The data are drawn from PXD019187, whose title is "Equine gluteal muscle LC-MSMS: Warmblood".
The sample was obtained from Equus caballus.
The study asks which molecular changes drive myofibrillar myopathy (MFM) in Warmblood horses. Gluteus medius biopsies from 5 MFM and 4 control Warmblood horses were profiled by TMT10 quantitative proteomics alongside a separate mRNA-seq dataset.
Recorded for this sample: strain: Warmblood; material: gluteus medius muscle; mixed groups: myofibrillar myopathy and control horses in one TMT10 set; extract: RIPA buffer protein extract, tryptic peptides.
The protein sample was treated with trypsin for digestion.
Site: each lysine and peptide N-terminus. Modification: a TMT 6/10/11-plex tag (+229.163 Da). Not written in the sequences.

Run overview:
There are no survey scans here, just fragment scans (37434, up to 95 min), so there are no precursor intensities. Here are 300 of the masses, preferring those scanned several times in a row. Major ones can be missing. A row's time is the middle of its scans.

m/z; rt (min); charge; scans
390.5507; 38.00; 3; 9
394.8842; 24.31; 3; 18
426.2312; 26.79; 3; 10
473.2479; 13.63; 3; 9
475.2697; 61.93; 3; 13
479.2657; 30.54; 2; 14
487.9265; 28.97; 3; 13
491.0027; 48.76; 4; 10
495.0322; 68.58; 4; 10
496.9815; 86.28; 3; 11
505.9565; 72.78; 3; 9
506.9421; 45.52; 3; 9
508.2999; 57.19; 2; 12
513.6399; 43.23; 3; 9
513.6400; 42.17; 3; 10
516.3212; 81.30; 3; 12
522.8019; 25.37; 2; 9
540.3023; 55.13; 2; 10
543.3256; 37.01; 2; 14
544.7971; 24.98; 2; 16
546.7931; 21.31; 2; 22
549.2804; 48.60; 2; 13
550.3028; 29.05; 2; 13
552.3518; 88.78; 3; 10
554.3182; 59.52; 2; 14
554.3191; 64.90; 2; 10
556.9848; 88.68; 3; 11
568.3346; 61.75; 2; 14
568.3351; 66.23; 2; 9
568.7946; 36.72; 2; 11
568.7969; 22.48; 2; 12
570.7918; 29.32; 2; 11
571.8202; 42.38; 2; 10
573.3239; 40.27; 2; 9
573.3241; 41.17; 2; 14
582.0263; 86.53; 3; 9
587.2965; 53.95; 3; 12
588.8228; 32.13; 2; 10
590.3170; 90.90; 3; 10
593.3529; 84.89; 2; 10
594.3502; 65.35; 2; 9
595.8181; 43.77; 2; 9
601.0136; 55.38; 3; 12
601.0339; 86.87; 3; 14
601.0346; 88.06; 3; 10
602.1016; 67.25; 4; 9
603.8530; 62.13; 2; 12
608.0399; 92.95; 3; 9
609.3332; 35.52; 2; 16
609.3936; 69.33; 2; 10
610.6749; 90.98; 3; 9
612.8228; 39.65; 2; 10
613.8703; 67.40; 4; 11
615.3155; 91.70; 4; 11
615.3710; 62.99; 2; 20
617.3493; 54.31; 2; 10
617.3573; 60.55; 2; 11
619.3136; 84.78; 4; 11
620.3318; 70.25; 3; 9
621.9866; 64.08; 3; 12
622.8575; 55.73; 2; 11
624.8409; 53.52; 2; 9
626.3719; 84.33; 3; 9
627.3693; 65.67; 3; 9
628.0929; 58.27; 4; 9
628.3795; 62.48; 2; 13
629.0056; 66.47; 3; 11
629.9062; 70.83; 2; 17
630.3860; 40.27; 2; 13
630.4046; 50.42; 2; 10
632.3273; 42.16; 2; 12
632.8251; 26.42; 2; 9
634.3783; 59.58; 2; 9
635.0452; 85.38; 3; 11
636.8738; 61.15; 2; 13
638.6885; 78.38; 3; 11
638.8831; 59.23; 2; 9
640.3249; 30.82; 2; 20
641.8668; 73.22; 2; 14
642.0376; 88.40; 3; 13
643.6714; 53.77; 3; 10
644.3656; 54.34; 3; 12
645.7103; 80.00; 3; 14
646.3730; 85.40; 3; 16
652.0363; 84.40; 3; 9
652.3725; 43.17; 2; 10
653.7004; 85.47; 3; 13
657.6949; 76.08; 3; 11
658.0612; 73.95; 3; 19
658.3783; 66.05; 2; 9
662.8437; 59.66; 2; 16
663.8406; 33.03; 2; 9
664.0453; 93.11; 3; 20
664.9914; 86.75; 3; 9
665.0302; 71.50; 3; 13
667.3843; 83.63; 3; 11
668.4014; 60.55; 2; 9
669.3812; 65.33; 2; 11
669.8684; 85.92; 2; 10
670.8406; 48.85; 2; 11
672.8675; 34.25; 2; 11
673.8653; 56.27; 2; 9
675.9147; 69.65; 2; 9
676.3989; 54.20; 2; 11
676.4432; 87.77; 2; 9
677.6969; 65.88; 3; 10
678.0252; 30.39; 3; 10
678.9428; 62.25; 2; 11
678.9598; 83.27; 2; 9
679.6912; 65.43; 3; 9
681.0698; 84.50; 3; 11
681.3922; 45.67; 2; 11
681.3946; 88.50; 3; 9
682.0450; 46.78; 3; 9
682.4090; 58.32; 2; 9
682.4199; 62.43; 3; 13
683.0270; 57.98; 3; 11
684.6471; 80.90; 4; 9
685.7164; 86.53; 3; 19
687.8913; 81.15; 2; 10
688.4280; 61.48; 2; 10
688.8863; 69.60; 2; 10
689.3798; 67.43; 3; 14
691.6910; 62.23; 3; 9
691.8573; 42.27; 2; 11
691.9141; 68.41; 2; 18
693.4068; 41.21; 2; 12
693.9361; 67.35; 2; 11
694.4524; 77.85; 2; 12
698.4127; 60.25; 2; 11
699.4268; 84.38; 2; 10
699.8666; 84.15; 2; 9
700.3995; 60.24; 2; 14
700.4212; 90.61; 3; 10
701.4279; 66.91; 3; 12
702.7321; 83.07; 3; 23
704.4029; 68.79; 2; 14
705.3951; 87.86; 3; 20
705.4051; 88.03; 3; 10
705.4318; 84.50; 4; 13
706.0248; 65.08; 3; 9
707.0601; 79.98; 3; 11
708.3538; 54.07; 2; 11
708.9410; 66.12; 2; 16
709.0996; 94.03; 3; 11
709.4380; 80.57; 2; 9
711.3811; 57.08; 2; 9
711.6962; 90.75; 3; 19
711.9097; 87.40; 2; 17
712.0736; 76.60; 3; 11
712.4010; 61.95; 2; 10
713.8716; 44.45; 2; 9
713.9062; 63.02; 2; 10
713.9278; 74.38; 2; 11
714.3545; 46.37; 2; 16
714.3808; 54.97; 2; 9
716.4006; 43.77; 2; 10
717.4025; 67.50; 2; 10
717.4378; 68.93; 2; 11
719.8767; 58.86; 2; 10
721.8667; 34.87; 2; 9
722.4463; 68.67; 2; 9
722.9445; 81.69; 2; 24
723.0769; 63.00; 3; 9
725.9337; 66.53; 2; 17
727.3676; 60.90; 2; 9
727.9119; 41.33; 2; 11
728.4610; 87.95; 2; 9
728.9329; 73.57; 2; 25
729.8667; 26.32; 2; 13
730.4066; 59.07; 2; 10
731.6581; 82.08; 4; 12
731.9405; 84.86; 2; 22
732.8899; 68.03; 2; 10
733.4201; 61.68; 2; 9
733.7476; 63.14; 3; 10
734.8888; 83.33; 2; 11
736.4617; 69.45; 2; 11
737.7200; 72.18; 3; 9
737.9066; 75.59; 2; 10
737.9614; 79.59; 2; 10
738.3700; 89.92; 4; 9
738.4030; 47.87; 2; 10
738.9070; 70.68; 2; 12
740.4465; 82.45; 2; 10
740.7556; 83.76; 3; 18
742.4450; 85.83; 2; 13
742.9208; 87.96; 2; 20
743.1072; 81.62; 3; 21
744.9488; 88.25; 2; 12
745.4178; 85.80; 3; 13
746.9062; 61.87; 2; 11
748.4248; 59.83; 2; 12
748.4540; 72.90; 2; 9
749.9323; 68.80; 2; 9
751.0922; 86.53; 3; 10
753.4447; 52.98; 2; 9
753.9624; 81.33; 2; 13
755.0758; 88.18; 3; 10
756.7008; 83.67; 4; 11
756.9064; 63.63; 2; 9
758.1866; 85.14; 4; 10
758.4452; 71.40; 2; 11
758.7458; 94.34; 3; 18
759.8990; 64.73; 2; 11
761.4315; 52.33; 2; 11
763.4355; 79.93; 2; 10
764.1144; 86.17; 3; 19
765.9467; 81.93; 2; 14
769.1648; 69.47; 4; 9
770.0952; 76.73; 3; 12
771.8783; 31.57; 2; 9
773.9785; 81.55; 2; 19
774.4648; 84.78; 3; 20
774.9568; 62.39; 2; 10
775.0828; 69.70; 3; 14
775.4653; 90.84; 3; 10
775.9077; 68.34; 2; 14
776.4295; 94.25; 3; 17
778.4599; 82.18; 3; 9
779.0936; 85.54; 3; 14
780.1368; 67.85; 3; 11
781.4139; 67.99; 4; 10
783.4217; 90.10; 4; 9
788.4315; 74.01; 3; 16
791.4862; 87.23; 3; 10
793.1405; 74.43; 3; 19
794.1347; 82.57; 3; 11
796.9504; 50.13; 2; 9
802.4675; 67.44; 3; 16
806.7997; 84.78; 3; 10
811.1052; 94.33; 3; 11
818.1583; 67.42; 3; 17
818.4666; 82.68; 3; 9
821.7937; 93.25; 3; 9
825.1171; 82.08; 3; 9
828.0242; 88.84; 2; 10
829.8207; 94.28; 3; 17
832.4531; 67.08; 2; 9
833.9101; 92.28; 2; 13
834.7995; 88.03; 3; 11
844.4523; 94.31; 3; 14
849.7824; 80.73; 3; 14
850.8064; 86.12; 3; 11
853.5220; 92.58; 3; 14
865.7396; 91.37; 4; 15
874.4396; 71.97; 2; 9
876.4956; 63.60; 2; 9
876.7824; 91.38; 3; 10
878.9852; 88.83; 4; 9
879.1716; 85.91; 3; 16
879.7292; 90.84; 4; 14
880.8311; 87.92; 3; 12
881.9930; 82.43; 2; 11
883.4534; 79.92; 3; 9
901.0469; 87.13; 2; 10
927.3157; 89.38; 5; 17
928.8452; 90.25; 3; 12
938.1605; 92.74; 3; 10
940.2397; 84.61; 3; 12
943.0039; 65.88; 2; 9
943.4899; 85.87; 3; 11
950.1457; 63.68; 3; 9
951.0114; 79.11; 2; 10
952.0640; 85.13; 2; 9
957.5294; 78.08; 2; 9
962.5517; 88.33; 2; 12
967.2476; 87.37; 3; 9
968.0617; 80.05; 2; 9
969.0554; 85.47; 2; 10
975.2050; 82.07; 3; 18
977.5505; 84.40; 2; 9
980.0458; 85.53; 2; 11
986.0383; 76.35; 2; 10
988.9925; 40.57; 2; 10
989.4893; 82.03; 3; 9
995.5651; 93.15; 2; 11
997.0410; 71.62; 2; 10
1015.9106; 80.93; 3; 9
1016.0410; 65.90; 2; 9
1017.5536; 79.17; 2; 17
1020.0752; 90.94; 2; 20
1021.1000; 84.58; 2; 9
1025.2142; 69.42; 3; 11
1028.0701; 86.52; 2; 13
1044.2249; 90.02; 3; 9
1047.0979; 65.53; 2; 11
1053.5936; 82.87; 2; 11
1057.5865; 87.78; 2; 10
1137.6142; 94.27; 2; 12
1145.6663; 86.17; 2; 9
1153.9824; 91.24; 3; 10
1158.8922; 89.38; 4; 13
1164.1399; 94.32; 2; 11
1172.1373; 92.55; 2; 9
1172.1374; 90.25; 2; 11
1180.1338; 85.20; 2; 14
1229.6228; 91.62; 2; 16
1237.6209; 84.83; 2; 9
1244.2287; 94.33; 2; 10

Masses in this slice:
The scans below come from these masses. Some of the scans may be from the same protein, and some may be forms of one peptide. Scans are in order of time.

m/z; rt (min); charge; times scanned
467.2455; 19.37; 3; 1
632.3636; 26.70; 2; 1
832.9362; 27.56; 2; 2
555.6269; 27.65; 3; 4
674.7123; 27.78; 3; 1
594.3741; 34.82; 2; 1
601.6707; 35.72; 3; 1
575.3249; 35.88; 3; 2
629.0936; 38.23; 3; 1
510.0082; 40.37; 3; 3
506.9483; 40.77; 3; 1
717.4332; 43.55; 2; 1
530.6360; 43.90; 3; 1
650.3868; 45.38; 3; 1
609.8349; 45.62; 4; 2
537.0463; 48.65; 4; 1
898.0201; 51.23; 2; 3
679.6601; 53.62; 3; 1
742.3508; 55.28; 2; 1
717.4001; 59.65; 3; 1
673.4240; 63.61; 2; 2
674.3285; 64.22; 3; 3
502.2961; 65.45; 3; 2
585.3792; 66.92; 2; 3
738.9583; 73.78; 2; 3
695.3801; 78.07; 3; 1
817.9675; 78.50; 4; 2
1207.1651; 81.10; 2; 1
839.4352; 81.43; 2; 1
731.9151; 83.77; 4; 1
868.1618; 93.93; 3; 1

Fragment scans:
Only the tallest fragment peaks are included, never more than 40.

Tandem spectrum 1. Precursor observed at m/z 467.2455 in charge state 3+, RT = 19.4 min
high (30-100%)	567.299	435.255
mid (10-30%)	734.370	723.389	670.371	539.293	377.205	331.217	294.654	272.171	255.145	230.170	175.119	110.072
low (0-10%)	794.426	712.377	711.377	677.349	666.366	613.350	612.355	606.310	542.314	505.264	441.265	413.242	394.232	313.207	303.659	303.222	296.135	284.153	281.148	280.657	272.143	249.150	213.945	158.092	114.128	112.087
Peak assignments: 110.072 [imm H], 112.087 [imm R-NH3], 158.092 [y1-NH3], 175.119 [y1], 230.170 [whole tag], 255.145 [y2-NH3], 272.171 [y2], 284.153 [y5²⁺], 296.135 [int. TGH], 377.205 [b1], 441.265 [b2-CH4SO], 505.264 [b2], 542.314 [b3-CH4SO], 567.299 [y5], 606.310 [b3], 613.350 [b4-CH4SO], 666.366 [y6], 670.371 [b5-CH4SO], 677.349 [b4], 723.389 [y7], 734.370 [b5], 794.426 [y8]
Possible sequences:
  M(ox)QTAGVTGHPR (prob. 99%)
From: Mitochondrial coenzyme A transporter SLC25A42 (SLC25A42, A0A9L0TMW0)

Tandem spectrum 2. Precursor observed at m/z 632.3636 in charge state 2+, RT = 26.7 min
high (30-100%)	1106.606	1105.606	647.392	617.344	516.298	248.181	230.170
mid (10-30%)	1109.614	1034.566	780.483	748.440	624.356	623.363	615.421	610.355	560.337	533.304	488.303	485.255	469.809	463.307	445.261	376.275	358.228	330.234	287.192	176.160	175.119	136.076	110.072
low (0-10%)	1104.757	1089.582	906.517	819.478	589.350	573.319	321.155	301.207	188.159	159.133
Peak assignments: 230.170 [whole tag], 287.192 [b1], 330.234 [a2], 358.228 [b2], 376.275 [y1], 445.261 [b3], 463.307 [y2], 488.303 [a4], 516.298 [b4], 623.363 [p-H2O²⁺], 748.440 [y5], 819.478 [y6], 906.517 [y7]
Possible sequences:
  GASAVEGSK (prob. 99%)
From: Helicase-like transcription factor (HLTF, A0A9L0RDK5)

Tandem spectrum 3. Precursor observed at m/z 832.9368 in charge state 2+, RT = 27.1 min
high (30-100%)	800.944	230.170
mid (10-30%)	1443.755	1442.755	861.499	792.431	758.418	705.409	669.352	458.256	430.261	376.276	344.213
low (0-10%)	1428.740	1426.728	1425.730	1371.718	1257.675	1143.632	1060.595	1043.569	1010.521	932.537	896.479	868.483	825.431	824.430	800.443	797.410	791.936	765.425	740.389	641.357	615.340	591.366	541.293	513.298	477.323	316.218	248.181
Peak assignments: 230.170 [whole tag], 316.218 [a1], 344.213 [b1], 376.276 [y1], 430.261 [a2], 458.256 [b2], 477.323 [y2], 541.293 [b3-CH4SO], 591.366 [y3], 669.352 [b4-CH4SO], 705.409 [y4], 740.389 [b5-CH4SO], 797.410 [b6-CH4SO], 800.944 [p-CH4SO²⁺], 824.430 [p-NH3²⁺], 861.499 [y6], 896.479 [b7-CH4SO], 932.537 [y7], 1010.521 [b8-CH4SO], 1043.569 [y8-NH3], 1060.595 [y8], 1143.632 [y9-CH4SO], 1257.675 [y10-CH4SO]
Possible sequences:
  NNM(ox)QAGVNNTK (prob. 99%)
From: NADH dehydrogenase [ubiquinone] iron-sulfur protein 4, mitochondrial (NDUFS4, A0A9L0TQ97)

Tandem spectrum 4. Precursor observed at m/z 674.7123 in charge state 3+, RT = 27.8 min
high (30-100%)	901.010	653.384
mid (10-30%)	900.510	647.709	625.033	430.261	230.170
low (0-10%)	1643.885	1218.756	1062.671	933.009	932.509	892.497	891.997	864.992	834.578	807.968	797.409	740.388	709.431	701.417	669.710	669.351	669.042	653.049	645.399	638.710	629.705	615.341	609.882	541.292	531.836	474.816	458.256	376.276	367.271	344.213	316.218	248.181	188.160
Against scan 3, the neutral mass is about 357.26 Da heavier. Shared peaks include scan 3's b1, b2 and y1. Shifted by that mass: that scan's y2 to 834.578 (y3 here), y4 to 1062.671 (y5 here), y6 to 1218.756 (y7 here).
Peak assignments: 230.170 [whole tag], 316.218 [a1], 344.213 [b1], 367.271 [y2²⁺], 376.276 [y1], 430.261 [a2], 458.256 [b2], 474.816 [y4²⁺], 531.836 [y5²⁺], 541.292 [b3-CH4SO], 609.882 [y7²⁺], 645.399 [y8²⁺], 653.384 [p-CH4SO³⁺], 669.042 [p-NH3³⁺], 669.351 [b4-CH4SO], 709.431 [y9²⁺], 740.388 [b5-CH4SO], 797.409 [b6-CH4SO], 834.578 [y3], 1062.671 [y5], 1218.756 [y7]
Possible sequences:
  NNM(ox)QAGVNNTKK (prob. 99%)
From: NADH dehydrogenase [ubiquinone] iron-sulfur protein 4, mitochondrial (NDUFS4, A0A9L0TQ97)

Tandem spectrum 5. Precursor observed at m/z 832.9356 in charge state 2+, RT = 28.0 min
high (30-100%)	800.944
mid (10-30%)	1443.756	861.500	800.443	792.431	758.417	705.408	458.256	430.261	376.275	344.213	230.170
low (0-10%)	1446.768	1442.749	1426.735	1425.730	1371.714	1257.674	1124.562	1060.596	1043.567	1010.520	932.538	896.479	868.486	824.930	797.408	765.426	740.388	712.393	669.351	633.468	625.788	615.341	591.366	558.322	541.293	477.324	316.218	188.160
The same precursor as scan 3. Shared peaks include that scan's b2, y1, y2, y3, y4, y6, y7 and y8.
Peak assignments: 230.170 [whole tag], 316.218 [a1], 344.213 [b1], 376.275 [y1], 430.261 [a2], 458.256 [b2], 477.324 [y2], 541.293 [b3-CH4SO], 591.366 [y3], 669.351 [b4-CH4SO], 705.408 [y4], 740.388 [b5-CH4SO], 797.408 [b6-CH4SO], 800.944 [p-CH4SO²⁺], 861.500 [y6], 896.479 [b7-CH4SO], 932.538 [y7], 1010.520 [b8-CH4SO], 1043.567 [y8-NH3], 1060.596 [y8], 1124.562 [b9-CH4SO], 1257.674 [y10-CH4SO]
Possible sequences:
  NNM(ox)QAGVNNTK (prob. 99%)
From: NADH dehydrogenase [ubiquinone] iron-sulfur protein 4, mitochondrial (NDUFS4, A0A9L0TQ97)

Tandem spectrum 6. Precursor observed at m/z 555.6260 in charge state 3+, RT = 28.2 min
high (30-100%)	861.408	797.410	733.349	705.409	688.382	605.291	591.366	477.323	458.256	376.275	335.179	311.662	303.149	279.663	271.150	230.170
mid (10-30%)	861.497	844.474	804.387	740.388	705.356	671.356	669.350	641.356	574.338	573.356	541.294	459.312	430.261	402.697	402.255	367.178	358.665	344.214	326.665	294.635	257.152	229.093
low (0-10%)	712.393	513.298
Same neutral mass as scan 5, in a different charge state and at about the same time. Recurring here: that scan's b1, b2, y1, y2, y3, y4 and y6.
Peak assignments: 229.093 [int. NN], 230.170 [whole tag], 344.214 [b1], 376.275 [y1], 430.261 [a2], 458.256 [b2], 459.312 [y2-H2O], 477.323 [y2], 541.294 [b3-CH4SO], 573.356 [y3-H2O], 574.338 [y3-NH3], 591.366 [y3], 605.291 [b3], 669.350 [b4-CH4SO], 688.382 [y4-NH3], 705.356 [a4], 705.409 [y4], 733.349 [b4], 740.388 [b5-CH4SO], 797.410 [b6-CH4SO], 804.387 [b5], 844.474 [y6-NH3], 861.408 [b6], 861.497 [y6]
Possible sequences:
  NNM(ox)QAGVNNTK (prob. 99%)
From: NADH dehydrogenase [ubiquinone] iron-sulfur protein 4, mitochondrial (NDUFS4, A0A9L0TQ97)

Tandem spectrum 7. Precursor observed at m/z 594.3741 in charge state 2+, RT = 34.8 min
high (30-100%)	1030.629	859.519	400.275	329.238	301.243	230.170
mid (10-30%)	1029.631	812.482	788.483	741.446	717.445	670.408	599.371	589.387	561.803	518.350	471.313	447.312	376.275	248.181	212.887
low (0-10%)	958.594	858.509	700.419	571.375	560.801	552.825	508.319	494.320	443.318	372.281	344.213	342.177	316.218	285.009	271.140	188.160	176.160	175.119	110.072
Peak assignments: 230.170 [whole tag], 271.140 [int. AAQ], 301.243 [a1], 329.238 [b1], 342.177 [int. AAQA], 372.281 [a2], 376.275 [y1], 400.275 [b2], 443.318 [a3], 447.312 [y2], 471.313 [b3], 518.350 [y3], 571.375 [y4-H2O], 589.387 [y4], 599.371 [b4], 670.408 [b5], 700.419 [y5-NH3], 717.445 [y5], 741.446 [b6], 788.483 [y6], 812.482 [b7], 859.519 [y7]
Possible sequences:
  VAAQAAAK (prob. 99%)
From: Triadin (TRDN, A0A9L0SGU7)

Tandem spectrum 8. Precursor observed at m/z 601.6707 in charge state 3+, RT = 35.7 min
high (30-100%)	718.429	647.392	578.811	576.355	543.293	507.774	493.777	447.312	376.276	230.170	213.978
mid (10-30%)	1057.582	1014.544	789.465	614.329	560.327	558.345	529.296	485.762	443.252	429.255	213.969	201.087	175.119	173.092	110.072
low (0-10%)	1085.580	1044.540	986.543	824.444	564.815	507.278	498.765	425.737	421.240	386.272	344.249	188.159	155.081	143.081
Peak assignments: 143.081 [int. AA], 155.081 [int. AT-H2O], 173.092 [int. AT], 201.087 [int. EA], 230.170 [whole tag], 376.276 [y1], 386.272 [b1], 443.252 [b6²⁺], 447.312 [y2], 498.765 [b7-H2O²⁺], 507.774 [b7²⁺], 543.293 [b8²⁺], 558.345 [y3-H2O], 576.355 [y3], 578.811 [b9²⁺], 614.329 [b10²⁺], 647.392 [y4], 718.429 [y5], 789.465 [y6], 986.543 [a7], 1014.544 [b7], 1057.582 [a8], 1085.580 [b8]
Possible sequences:
  RPEATTEAAAEAK (prob. 99%)
From: Paxillin (PXN, A0A3Q2ICH4)

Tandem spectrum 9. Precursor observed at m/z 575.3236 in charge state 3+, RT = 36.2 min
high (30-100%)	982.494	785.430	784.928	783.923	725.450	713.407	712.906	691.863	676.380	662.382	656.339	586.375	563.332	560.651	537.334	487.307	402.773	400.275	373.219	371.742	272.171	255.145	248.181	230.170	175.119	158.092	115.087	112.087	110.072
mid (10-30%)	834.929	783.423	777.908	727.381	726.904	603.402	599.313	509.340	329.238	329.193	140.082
Peak assignments: 112.087 [imm R-NH3], 158.092 [y1-NH3], 175.119 [y1], 230.170 [whole tag], 255.145 [y2-NH3], 272.171 [y2], 371.742 [b5²⁺], 373.219 [y3], 487.307 [b3], 563.332 [b9²⁺], 586.375 [b4], 599.313 [y5], 656.339 [y6], 676.380 [b11²⁺], 725.450 [b5-NH3], 726.904 [b12²⁺], 982.494 [y9]
Possible sequences:
  GSLVRPTQGPETPR (prob. 99%)
From: Paxillin (PXN, A0A3Q2ICH4)

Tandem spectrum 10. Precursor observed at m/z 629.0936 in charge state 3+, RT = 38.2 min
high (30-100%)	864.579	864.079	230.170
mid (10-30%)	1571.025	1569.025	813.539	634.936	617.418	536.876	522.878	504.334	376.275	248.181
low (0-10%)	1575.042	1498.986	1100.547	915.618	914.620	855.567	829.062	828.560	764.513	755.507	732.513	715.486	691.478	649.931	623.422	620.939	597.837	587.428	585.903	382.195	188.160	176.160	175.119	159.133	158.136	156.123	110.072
Peak assignments: 230.170 [whole tag], 376.275 [y1], 504.334 [y2], 536.876 [b3²⁺], 585.903 [y6²⁺], 587.428 [b1], 617.418 [y3], 623.422 [p-NH3³⁺], 634.936 [b5²⁺], 649.931 [y7²⁺], 691.478 [b6²⁺], 715.486 [b2], 755.507 [b7²⁺], 813.539 [y5]
Possible sequences:
  KQKPVLQK (prob. 99%)
From: 2-oxoglutarate dehydrogenase complex component E1 (OGDH, F6WSE2)

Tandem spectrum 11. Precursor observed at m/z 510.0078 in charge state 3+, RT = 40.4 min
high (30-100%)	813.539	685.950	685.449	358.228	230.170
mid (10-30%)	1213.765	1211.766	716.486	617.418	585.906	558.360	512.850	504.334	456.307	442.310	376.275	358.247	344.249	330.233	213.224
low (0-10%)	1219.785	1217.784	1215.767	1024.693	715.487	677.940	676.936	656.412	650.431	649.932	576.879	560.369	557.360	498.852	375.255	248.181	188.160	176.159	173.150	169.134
Compared with scan 10, this peptide measures about 357.26 Da lighter. Shared peaks include scan 10's y1, y2, y3, y5 and y6²⁺. Shifted by that mass, divided by the ion's charge: that scan's b2 to 358.228 (b1 here), b3²⁺ to 358.247 (b2²⁺ here), b5²⁺ to 456.307 (b4²⁺ here), b6²⁺ to 512.850 (b5²⁺ here), b7²⁺ to 576.879 (b6²⁺ here).
Peak assignments: 230.170 [whole tag], 330.233 [a1], 358.228 [b1], 358.247 [b2²⁺], 376.275 [y1], 456.307 [b4²⁺], 504.334 [y2], 512.850 [b5²⁺], 576.879 [b6²⁺], 585.906 [y6²⁺], 617.418 [y3], 715.487 [b2], 716.486 [y4], 813.539 [y5], 1024.693 [b5]
Possible sequences:
  QKPVLQK (prob. 99%)
From: 2-oxoglutarate dehydrogenase complex component E1 (OGDH, F6WSE2)

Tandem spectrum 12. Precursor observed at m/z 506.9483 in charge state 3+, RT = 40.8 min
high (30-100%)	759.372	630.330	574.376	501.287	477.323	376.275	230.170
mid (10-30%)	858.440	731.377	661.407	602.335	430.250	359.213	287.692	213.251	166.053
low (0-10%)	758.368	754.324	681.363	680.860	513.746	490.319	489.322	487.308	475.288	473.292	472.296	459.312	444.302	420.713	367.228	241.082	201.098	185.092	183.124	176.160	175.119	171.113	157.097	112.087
Peak assignments: 157.097 [int. SP-CO], 185.092 [int. SP], 230.170 [whole tag], 287.692 [y3²⁺], 359.213 [b1], 376.275 [y1], 430.250 [b2], 459.312 [y2-H2O], 473.292 [a3], 477.323 [y2], 501.287 [b3], 574.376 [y3], 602.335 [a4], 630.330 [b4], 661.407 [y4], 731.377 [a5], 759.372 [b5], 858.440 [b6]
Possible sequences:
  EAAEEVSPTK (prob. 99%)
From: Triadin (TRDN, A0A9L0SGU7)

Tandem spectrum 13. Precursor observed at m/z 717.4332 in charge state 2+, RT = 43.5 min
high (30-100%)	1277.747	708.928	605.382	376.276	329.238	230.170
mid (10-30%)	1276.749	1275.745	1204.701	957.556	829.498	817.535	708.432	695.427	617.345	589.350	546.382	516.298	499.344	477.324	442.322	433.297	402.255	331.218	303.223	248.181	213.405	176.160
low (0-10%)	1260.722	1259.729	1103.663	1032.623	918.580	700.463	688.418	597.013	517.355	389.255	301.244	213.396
Peak assignments: 230.170 [whole tag], 303.223 [a1], 331.218 [b1], 376.276 [y1], 402.255 [b2], 477.324 [y2], 516.298 [b3], 589.350 [a4], 605.382 [y3], 617.345 [b4], 700.463 [y4-H2O], 708.432 [p-H2O²⁺], 708.928 [p-NH3²⁺], 817.535 [y5], 829.498 [b6], 918.580 [y6], 957.556 [b7], 1032.623 [y7], 1103.663 [y8]
Possible sequences:
  TANTVIQTK (prob. 99%)
From: Inter-alpha-trypsin inhibitor heavy chain 2 (ITIH2, F7DAF6)

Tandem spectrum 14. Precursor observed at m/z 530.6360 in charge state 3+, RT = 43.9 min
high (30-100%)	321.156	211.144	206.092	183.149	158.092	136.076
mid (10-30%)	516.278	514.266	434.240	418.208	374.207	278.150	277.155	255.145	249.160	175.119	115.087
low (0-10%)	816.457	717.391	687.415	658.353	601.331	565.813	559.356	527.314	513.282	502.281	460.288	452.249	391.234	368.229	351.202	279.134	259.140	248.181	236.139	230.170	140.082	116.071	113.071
Peak assignments: 158.092 [y1-NH3], 175.119 [y1], 230.170 [whole tag], 259.140 [y2-NH3], 452.249 [b6²⁺], 460.288 [y4], 516.278 [b7²⁺], 527.314 [b3-NH3], 559.356 [y5], 565.813 [b8²⁺], 601.331 [b9²⁺], 658.353 [b4-NH3], 687.415 [y6], 816.457 [y7]
Possible sequences:
  ARSMVEQVAITR (prob. 99%)
From: 2-oxoglutarate dehydrogenase complex component E1 (OGDH, F6WSE2)

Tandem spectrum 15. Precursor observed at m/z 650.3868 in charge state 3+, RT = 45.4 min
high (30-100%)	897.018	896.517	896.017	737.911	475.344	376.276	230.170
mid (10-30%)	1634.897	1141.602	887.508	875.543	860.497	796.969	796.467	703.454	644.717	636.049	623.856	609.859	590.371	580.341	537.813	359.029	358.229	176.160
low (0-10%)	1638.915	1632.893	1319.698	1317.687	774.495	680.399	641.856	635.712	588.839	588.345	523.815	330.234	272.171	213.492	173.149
Peak assignments: 230.170 [whole tag], 330.234 [a1], 358.229 [b1], 376.276 [y1], 475.344 [y2], 537.813 [b5²⁺], 590.371 [y3], 623.856 [b7²⁺], 644.717 [p-NH3³⁺], 680.399 [b8²⁺], 703.454 [y4], 737.911 [b9²⁺], 774.495 [y5], 796.467 [y10²⁺], 796.969 [y10²⁺ M+1], 875.543 [y6]
Possible sequences:
  QTEKETAIDVK (prob. 99%)
From: Triadin (TRDN, A0A9L0SGU7)

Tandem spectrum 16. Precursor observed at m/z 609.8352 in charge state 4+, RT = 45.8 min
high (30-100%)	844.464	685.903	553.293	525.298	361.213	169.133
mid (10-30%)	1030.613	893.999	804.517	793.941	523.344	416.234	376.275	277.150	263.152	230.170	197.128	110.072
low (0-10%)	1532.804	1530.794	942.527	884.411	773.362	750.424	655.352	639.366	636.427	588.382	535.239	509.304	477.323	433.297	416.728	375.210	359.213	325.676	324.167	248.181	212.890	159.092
Peak assignments: 110.072 [imm H], 169.133 [int. PV-CO], 197.128 [int. PV], 230.170 [whole tag], 277.150 [b3²⁺], 325.676 [b4²⁺], 359.213 [b1], 375.210 [b5²⁺], 376.275 [y1], 416.234 [b2], 416.728 [b6-H2O²⁺], 523.344 [y2], 525.298 [a3], 553.293 [b3], 636.427 [y3], 655.352 [int. PEPAIF], 685.903 [y10²⁺], 750.424 [y11²⁺], 793.941 [y12²⁺], 804.517 [y5], 844.464 [y13²⁺], 893.999 [y14²⁺], 942.527 [y15²⁺], 1030.613 [y7]
Possible sequences:
  EGHPVTSEPSRPEPAIFK (prob. 99%)
From: Sulfurtransferase (TST, F6ULU1)

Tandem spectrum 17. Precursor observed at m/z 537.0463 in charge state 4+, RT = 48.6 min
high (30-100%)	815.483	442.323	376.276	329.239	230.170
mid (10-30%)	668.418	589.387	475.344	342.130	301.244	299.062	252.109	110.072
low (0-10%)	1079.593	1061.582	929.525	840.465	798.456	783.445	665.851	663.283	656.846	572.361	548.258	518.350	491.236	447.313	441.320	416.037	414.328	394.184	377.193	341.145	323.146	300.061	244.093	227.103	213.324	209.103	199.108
Peak assignments: 110.072 [imm H], 199.108 [int. PE-CO], 209.103 [int. AH], 227.103 [int. PE], 230.170 [whole tag], 244.093 [int. EN], 252.109 [int. HN], 301.244 [a1], 323.146 [int. AHN], 329.239 [b1], 341.145 [int. NPE], 342.130 [int. PED], 376.276 [y1], 377.193 [int. PAAH], 394.184 [int. AAHN], 414.328 [a2], 442.323 [b2], 475.344 [y2], 491.236 [int. PAAHN], 572.361 [y3-NH3], 589.387 [y3], 656.846 [b11-H2O²⁺], 665.851 [b11²⁺], 668.418 [b4], 783.445 [b5], 798.456 [y5-NH3], 815.483 [y5], 840.465 [b6], 929.525 [y6], 1061.582 [b9-H2O], 1079.593 [b9]
Possible sequences:
  VIPEDGPAAHNPENVK (prob. 99%)
From: 2-oxoglutarate dehydrogenase complex component E1 (OGDH, F6WSE2)

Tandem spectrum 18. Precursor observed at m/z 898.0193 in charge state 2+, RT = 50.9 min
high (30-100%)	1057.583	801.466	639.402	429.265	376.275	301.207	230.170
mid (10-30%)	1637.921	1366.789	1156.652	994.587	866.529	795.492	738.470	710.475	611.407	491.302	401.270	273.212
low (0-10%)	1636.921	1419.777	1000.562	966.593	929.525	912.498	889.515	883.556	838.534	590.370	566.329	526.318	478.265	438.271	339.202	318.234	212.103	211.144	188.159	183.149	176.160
Peak assignments: 183.149 [int. PL-CO], 211.144 [int. PL], 212.103 [int. PN], 230.170 [whole tag], 273.212 [a1], 301.207 [b1], 339.202 [int. QPL], 376.275 [y1], 401.270 [a2], 429.265 [b2], 438.271 [int. QPLV], 491.302 [y2], 526.318 [b3], 566.329 [int. PLVGAQ], 590.370 [y3], 611.407 [a4], 639.402 [b4], 710.475 [a5], 738.470 [b5], 795.492 [b6], 801.466 [y5], 838.534 [a7], 866.529 [b7], 889.515 [p-NH3²⁺], 912.498 [y6-NH3], 929.525 [y6], 966.593 [a8], 994.587 [b8], 1000.562 [y7], 1057.583 [y8], 1156.652 [y9], 1366.789 [y11], 1419.777 [b12]
Possible sequences:
  AQPLVGAQPNVDK (prob. 99%)
From: 2-oxoglutarate dehydrogenase complex component E1 (OGDH, F6WSE2)

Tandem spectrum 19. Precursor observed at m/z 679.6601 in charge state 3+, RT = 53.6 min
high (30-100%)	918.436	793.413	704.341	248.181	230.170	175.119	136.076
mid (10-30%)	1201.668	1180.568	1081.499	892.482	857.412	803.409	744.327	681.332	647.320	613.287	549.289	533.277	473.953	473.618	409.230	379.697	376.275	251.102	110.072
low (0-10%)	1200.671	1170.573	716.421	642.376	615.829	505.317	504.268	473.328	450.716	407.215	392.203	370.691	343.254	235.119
Peak assignments: 110.072 [imm H], 136.076 [imm Y], 175.119 [y1], 230.170 [whole tag], 235.119 [int. PH], 392.203 [y3-NH3], 409.230 [y3], 533.277 [b3], 549.289 [y5-CH4SO], 613.287 [y5], 647.320 [b4], 704.341 [b5], 744.327 [y6], 793.413 [y7-CH4SO], 803.409 [b6], 857.412 [y7], 892.482 [y8-CH4SO], 918.436 [b7], 1081.499 [b8], 1170.573 [y10-CH4SO], 1180.568 [b9]
Possible sequences:
  SSENGVDYVIMGM(ox)PHR (prob. 95%)
From: 2-oxoglutarate dehydrogenase complex component E1 (OGDH, F6WSE2)

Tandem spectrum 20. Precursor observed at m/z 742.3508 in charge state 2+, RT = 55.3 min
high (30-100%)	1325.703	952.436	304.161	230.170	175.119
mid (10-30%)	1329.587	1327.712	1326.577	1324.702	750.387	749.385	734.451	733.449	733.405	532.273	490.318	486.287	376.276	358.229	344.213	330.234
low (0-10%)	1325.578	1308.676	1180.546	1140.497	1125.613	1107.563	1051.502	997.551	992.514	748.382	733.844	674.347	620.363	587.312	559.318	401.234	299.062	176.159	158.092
Peak assignments: 158.092 [y1-NH3], 175.119 [y1], 230.170 [whole tag], 304.161 [y2], 344.213 [b1], 401.234 [b2], 532.273 [y4], 559.318 [a3], 587.312 [b3], 674.347 [b4], 733.844 [p-NH3²⁺], 952.436 [b6], 1051.502 [b7], 1140.497 [y9], 1180.546 [b8]
Possible sequences:
  NGWSYDVEER (prob. 99%)
From: NADH dehydrogenase [ubiquinone] iron-sulfur protein 4, mitochondrial (NDUFS4, A0A9L0TQ97)

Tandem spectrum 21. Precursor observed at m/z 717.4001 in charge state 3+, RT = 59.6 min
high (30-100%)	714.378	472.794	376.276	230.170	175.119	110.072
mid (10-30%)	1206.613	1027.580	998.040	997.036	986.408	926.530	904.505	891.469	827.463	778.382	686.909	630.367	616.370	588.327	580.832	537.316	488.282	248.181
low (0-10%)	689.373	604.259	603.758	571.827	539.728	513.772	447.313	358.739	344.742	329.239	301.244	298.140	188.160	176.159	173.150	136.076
Peak assignments: 136.076 [imm Y], 175.119 [y1], 230.170 [whole tag], 358.739 [b2²⁺], 472.794 [b4²⁺], 537.316 [b5²⁺], 571.827 [b6-H2O²⁺], 580.832 [b6²⁺], 630.367 [b7²⁺], 686.909 [b8²⁺], 778.382 [y7], 891.469 [y8], 1206.613 [y11]
Possible sequences:
  KEIDESVLGQTGPYR (prob. 99%)
From: Mitochondrial import inner membrane translocase subunit TIM44 (TIMM44, A0A3Q2KZ77)

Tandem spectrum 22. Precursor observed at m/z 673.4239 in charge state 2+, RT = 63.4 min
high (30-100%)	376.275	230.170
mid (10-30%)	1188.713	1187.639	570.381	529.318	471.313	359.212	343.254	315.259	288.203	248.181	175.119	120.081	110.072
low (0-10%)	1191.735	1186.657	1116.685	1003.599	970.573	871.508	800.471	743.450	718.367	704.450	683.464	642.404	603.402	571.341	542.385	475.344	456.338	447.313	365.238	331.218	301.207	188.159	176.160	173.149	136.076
Peak assignments: 230.170 [whole tag], 315.259 [a1], 343.254 [b1], 376.275 [y1], 475.344 [y2], 529.318 [b3], 603.402 [y4], 642.404 [b4], 704.450 [y5], 743.450 [b5], 800.471 [b6], 871.508 [b7], 970.573 [b8], 1003.599 [y8]
Possible sequences:
  LGELTGAVK (prob. 99%)
From: Mitochondrial import inner membrane translocase subunit TIM44 (TIMM44, A0A3Q2KZ77)

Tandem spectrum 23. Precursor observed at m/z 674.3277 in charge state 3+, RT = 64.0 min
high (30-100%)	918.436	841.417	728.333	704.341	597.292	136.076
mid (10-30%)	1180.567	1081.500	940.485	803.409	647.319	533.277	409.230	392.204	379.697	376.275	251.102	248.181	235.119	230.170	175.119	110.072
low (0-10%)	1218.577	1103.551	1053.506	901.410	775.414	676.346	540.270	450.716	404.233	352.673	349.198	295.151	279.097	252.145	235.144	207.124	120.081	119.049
Against scan 19, this peptide measures about 16.00 Da lighter. Shared peaks include that scan's b4, b5, b6, b7, b8, b9, y1 and y3. Moved by the same mass: that scan's y5 to 597.292, y6 to 728.333, y7 to 841.417.
Peak assignments: 110.072 [imm H], 136.076 [imm Y], 175.119 [y1], 207.124 [int. PH-CO], 230.170 [whole tag], 235.119 [int. PH], 251.102 [int. DY-CO], 279.097 [int. DY], 295.151 [y2-NH3], 392.204 [y3-NH3], 404.233 [b2], 409.230 [y3], 533.277 [b3], 540.270 [y4], 597.292 [y5], 647.319 [b4], 676.346 [a5], 704.341 [b5], 728.333 [y6], 775.414 [a6], 803.409 [b6], 841.417 [y7], 901.410 [b7-NH3], 918.436 [b7], 940.485 [y8], 1053.506 [a8], 1081.500 [b8], 1103.551 [y9], 1180.567 [b9], 1218.577 [y10]
Possible sequences:
  SSENGVDYVIMGMPHR (prob. 99%)
From: 2-oxoglutarate dehydrogenase complex component E1 (OGDH, F6WSE2)

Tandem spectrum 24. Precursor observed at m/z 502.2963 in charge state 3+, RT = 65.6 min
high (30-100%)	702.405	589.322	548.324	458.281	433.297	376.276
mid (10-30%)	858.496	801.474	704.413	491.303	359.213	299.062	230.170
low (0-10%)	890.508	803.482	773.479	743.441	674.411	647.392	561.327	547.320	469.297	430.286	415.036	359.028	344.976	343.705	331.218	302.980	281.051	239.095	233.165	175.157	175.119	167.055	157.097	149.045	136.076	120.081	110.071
Peak assignments: 157.097 [int. VG], 230.170 [whole tag], 331.218 [a1], 343.705 [y5-H2O²⁺], 359.213 [b1], 376.276 [y1], 430.286 [a2], 458.281 [b2], 491.303 [y2], 548.324 [y3], 561.327 [a3], 589.322 [b3], 647.392 [y4], 674.411 [a4], 702.405 [b4], 704.413 [y5], 773.479 [a5], 801.474 [b5], 803.482 [y6], 858.496 [b6]
Possible sequences:
  EVMIVGVGDK (prob. 99%)
From: ATP synthase subunit gamma (ATP5F1C, A0A3Q2HP00)

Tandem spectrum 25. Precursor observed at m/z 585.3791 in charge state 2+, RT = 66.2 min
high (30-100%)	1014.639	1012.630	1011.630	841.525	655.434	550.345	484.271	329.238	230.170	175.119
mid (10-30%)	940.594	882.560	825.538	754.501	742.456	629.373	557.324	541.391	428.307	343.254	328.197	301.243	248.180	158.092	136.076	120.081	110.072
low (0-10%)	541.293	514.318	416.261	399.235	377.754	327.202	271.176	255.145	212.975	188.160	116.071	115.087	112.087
Peak assignments: 112.087 [imm R-NH3], 158.092 [y1-NH3], 175.119 [y1], 230.170 [whole tag], 271.176 [y2-NH3], 301.243 [a1], 327.202 [int. VLN], 328.197 [y3-NH3], 329.238 [b1], 399.235 [y4-NH3], 416.261 [y4], 428.307 [b2], 541.391 [b3], 629.373 [y6], 655.434 [b4], 742.456 [y7], 754.501 [b5], 825.538 [b6], 841.525 [y8], 882.560 [b7]
Possible sequences:
  VVLNVAGLR (prob. 99%)
From: Potassium voltage-gated channel subfamily A member 7 (KCNA7, A0A9L0RPF1)

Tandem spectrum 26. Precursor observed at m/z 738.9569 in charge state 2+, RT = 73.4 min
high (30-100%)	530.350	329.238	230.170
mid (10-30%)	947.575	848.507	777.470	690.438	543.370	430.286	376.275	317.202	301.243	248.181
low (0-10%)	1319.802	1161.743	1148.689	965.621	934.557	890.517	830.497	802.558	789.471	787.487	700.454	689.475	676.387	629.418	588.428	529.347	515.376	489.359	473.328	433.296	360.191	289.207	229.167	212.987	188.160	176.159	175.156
Peak assignments: 230.170 [whole tag], 301.243 [a1], 329.238 [b1], 376.275 [y1], 430.286 [b2], 433.296 [y2], 515.376 [a3], 530.350 [y3], 543.370 [b3], 629.418 [y4], 690.438 [b4], 700.454 [y5], 777.470 [b5], 787.487 [y6], 830.497 [b6-H2O], 848.507 [b6], 934.557 [y7], 947.575 [b7], 1148.689 [y9]
Possible sequences:
  VTLFSAVPGK (prob. 99%)
From: Acyl-coenzyme A thioesterase 13 (ACOT13, A0A3Q2HGG3)

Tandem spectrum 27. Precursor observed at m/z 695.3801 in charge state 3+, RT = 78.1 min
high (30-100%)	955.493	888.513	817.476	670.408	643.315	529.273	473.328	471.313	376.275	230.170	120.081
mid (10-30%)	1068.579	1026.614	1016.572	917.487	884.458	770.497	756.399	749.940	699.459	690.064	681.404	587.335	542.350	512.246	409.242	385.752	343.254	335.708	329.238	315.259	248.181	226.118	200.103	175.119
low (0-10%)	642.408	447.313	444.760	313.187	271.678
Peak assignments: 120.081 [imm F], 175.119 [y1], 200.103 [int. QA], 226.118 [int. PQ], 230.170 [whole tag], 313.187 [int. AQL], 315.259 [a1], 343.254 [b1], 471.313 [b2], 512.246 [y4-NH3], 529.273 [y4], 542.350 [b3], 642.408 [a4], 643.315 [y5], 670.408 [b4], 756.399 [y6], 817.476 [b5], 884.458 [y7], 888.513 [b6], 955.493 [y8], 1016.572 [b7], 1068.579 [y9]
Possible sequences:
  IQAQFAQLAQLNPQER (prob. 99%)
From: Signal transducer and activator of transcription (STAT5A, A0A5F5PS00)

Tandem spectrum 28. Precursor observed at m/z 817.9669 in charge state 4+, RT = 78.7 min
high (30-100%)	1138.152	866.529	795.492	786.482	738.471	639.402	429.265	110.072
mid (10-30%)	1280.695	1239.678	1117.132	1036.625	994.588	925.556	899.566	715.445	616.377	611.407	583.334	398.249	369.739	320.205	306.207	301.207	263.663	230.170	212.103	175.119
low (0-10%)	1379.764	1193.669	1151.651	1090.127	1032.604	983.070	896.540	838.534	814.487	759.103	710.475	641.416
Against scan 18, the neutral mass is about 1473.81 Da heavier. Shared peaks include that scan's b1, b2, b4, b5, b6, b7 and b8.
Peak assignments: 110.072 [imm H], 175.119 [y1], 212.103 [int. PN], 230.170 [whole tag], 301.207 [b1], 429.265 [b2], 611.407 [a4], 616.377 [y5], 639.402 [b4], 710.475 [a5], 715.445 [y6], 738.471 [b5], 759.103 [y18³⁺], 786.482 [y7], 795.492 [b6], 838.534 [a7], 866.529 [b7], 896.540 [int. PNVDKL], 899.566 [y8], 925.556 [y14²⁺], 983.070 [y15²⁺], 994.588 [b8], 1032.604 [y16²⁺], 1036.625 [y9], 1117.132 [b17²⁺], 1138.152 [y18²⁺], 1151.651 [y10], 1193.669 [y19-NH3²⁺], 1280.695 [y11], 1379.764 [y12]
Possible sequences:
  AQPLVGAQPNVDKLVEDHLAVQSLIR (prob. 99%)
From: 2-oxoglutarate dehydrogenase complex component E1 (OGDH, F6WSE2)

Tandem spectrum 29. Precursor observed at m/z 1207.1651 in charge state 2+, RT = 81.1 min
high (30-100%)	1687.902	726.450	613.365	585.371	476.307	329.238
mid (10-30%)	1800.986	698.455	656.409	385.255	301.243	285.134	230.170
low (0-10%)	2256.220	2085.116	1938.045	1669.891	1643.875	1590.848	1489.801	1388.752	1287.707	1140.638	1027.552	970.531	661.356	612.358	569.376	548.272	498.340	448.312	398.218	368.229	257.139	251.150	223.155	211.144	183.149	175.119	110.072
Peak assignments: 110.072 [imm H], 175.119 [y1], 183.149 [int. LP-CO], 211.144 [int. LP], 223.155 [int. HL-CO], 230.170 [whole tag], 251.150 [int. HL], 257.139 [int. FH-CO], 285.134 [int. FH], 301.243 [a1], 329.238 [b1], 368.229 [y3-NH3], 385.255 [y3], 398.218 [int. FHL], 448.312 [a2], 476.307 [b2], 498.340 [y4], 548.272 [int. PTTTF], 569.376 [y5], 585.371 [a3], 613.365 [b3], 656.409 [y6], 661.356 [int. PTTTFI], 698.455 [a4], 726.450 [b4], 970.531 [y9], 1027.552 [y10], 1140.638 [y11], 1287.707 [y12], 1388.752 [y13], 1489.801 [y14], 1590.848 [y15], 1669.891 [y16-H2O], 1687.902 [y16], 1800.986 [y17], 1938.045 [y18], 2085.116 [y19]
Possible sequences:
  VFHLPTTTFIGGQESALPLR (prob. 99%)
From: 2-oxoglutarate dehydrogenase complex component E1 (OGDH, F6WSE2)

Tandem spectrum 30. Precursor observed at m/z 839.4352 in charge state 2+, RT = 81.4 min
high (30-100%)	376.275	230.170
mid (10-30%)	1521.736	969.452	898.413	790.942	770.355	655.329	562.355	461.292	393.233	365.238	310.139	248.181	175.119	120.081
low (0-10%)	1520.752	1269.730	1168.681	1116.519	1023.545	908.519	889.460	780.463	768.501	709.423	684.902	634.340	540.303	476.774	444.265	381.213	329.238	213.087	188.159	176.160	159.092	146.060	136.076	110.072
Peak assignments: 120.081 [imm F], 136.076 [imm Y], 159.092 [imm W], 230.170 [whole tag], 365.238 [a1], 376.275 [y1], 393.233 [b1], 540.303 [b2], 562.355 [y2], 655.329 [b3], 709.423 [y3], 770.355 [b4], 780.463 [y4], 898.413 [b5], 908.519 [y5], 969.452 [b6], 1023.545 [y6], 1116.519 [b7]
Possible sequences:
  YFDDQAFWK (prob. 99%)
From: Ammonium transporter AmtB-like domain-containing protein (A0A5F5PMS7)

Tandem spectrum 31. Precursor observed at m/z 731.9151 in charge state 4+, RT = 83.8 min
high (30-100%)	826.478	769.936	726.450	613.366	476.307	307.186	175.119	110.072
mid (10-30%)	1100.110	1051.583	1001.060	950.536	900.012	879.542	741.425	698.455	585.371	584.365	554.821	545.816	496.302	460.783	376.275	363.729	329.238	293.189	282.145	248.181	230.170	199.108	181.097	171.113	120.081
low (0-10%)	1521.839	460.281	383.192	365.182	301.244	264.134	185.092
Relative to scan 29, this peptide measures about 511.32 Da heavier. The peaks in common include that scan's b1, b2, b3, b4 and y1.
Peak assignments: 110.072 [imm H], 120.081 [imm F], 171.113 [int. IG], 175.119 [y1], 181.097 [int. PT-H2O], 199.108 [int. PT], 230.170 [whole tag], 301.244 [a1], 307.186 [b3²⁺], 329.238 [b1], 363.729 [b4²⁺], 476.307 [b2], 554.821 [b8-H2O²⁺], 584.365 [y10²⁺], 585.371 [a3], 613.366 [b3], 698.455 [a4], 726.450 [b4], 741.425 [y13²⁺], 769.936 [y14²⁺], 826.478 [y15²⁺], 879.542 [y7-NH3], 900.012 [y16²⁺], 950.536 [y17²⁺], 1001.060 [y18²⁺], 1051.583 [y19²⁺], 1100.110 [y20²⁺], 1521.839 [y14-NH3]
Possible sequences:
  VFHLPTTTFIGGQESALPLREIIR (prob. 99%)
From: 2-oxoglutarate dehydrogenase complex component E1 (OGDH, F6WSE2)

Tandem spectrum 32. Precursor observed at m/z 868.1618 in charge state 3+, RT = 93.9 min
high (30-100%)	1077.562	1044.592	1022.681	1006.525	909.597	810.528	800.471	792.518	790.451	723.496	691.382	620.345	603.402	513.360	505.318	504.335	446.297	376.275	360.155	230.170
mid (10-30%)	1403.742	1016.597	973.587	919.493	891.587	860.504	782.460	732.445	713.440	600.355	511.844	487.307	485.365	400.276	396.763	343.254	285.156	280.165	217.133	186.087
Peak assignments: 230.170 [whole tag], 343.254 [b1], 360.155 [int. PFD], 376.275 [y1], 504.335 [y2], 600.355 [b3], 603.402 [y3], 713.440 [b4], 732.445 [y4], 782.460 [b5-H2O], 800.471 [b5], 860.504 [y5], 973.587 [y6], 1016.597 [a7], 1044.592 [b7], 1403.742 [b10]
Possible sequences:
  IEQLSPFPFDLLLQEVQK (prob. 99%)
From: 2-oxoglutarate dehydrogenase complex component E1 (OGDH, F6WSE2)
Probable co-eluting peptide: LGIPISVLM(ox)GANIASEVADEK (3+, m/z 867.82): 400.276 [b2], 505.318 [y2], 513.360 [b3], 620.345 [y3], 691.382 [y4], 723.496 [b5], 790.451 [y5], 810.528 [b6], 909.597 [b7], 919.493 [y6], 1006.525 [y7], 1022.681 [b8], 1077.562 [y8]

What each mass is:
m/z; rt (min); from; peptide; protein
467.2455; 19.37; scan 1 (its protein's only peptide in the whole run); M(ox)QTAGVTGHPR; SLC25A42 (rests on one peptide)
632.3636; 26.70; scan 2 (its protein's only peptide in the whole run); GASAVEGSK; HLTF (rests on one peptide)
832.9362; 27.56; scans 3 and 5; NNM(ox)QAGVNNTK; NDUFS4
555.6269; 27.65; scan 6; NNM(ox)QAGVNNTK; NDUFS4
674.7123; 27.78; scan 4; NNM(ox)QAGVNNTKK; NDUFS4
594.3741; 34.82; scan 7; VAAQAAAK; TRDN
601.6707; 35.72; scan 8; RPEATTEAAAEAK; PXN
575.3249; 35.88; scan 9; GSLVRPTQGPETPR; PXN
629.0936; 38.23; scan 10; KQKPVLQK; OGDH
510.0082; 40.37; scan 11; QKPVLQK; OGDH
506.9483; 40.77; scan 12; EAAEEVSPTK; TRDN
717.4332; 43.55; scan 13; TANTVIQTK; ITIH2
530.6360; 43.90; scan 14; ARSMVEQVAITR; OGDH
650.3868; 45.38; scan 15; QTEKETAIDVK; TRDN
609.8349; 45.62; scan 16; EGHPVTSEPSRPEPAIFK; TST
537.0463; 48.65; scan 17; VIPEDGPAAHNPENVK; OGDH
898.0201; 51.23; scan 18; AQPLVGAQPNVDK; OGDH
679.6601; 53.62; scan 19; SSENGVDYVIMGM(ox)PHR; OGDH
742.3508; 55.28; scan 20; NGWSYDVEER; NDUFS4
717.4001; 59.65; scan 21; KEIDESVLGQTGPYR; TIMM44
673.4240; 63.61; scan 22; LGELTGAVK; TIMM44
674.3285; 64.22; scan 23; SSENGVDYVIMGMPHR; OGDH
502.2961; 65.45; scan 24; EVMIVGVGDK; ATP5F1C
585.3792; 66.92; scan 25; VVLNVAGLR; KCNA7
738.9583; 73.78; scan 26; VTLFSAVPGK; ACOT13
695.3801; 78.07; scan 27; IQAQFAQLAQLNPQER; STAT5A
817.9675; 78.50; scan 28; AQPLVGAQPNVDKLVEDHLAVQSLIR; OGDH
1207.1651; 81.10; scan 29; VFHLPTTTFIGGQESALPLR; OGDH
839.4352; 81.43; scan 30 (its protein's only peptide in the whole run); YFDDQAFWK; Ammonium transporter AmtB-like domain-containing protein (A0A5F5PMS7) (rests on one peptide)
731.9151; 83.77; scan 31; VFHLPTTTFIGGQESALPLREIIR; OGDH
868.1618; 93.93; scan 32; IEQLSPFPFDLLLQEVQK; OGDH

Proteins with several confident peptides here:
- Scans 3, 4, 5, 6 and 20: 3 peptides of NADH dehydrogenase [ubiquinone] iron-sulfur protein 4, mitochondrial (NDUFS4, A0A9L0TQ97). These scans cover residues 100-111 and 156-165 of its 190 residues.
- Scans 7, 12 and 15: 3 peptides of Triadin (TRDN, A0A9L0SGU7). These scans cover residues 335-345, 362-369 and 669-678 of its 727 residues.
- Scans 8 and 9: 2 peptides of Paxillin (PXN, A0A3Q2ICH4). These scans cover residues 506-532 of its 1068 residues.
- Scans 10, 11, 14, 17, 18, 19, 23, 28, 29, 31 and 32: 10 peptides of 2-oxoglutarate dehydrogenase complex component E1 (OGDH, F6WSE2). These scans cover residues 110-135, 214-237, 326-341, 561-568, 913-928 and 947-976 of its 1052 residues.
- Scans 21 and 22: 2 peptides of Mitochondrial import inner membrane translocase subunit TIM44 (TIMM44, A0A3Q2KZ77). These scans cover residues 162-170 and 228-242 of its 492 residues.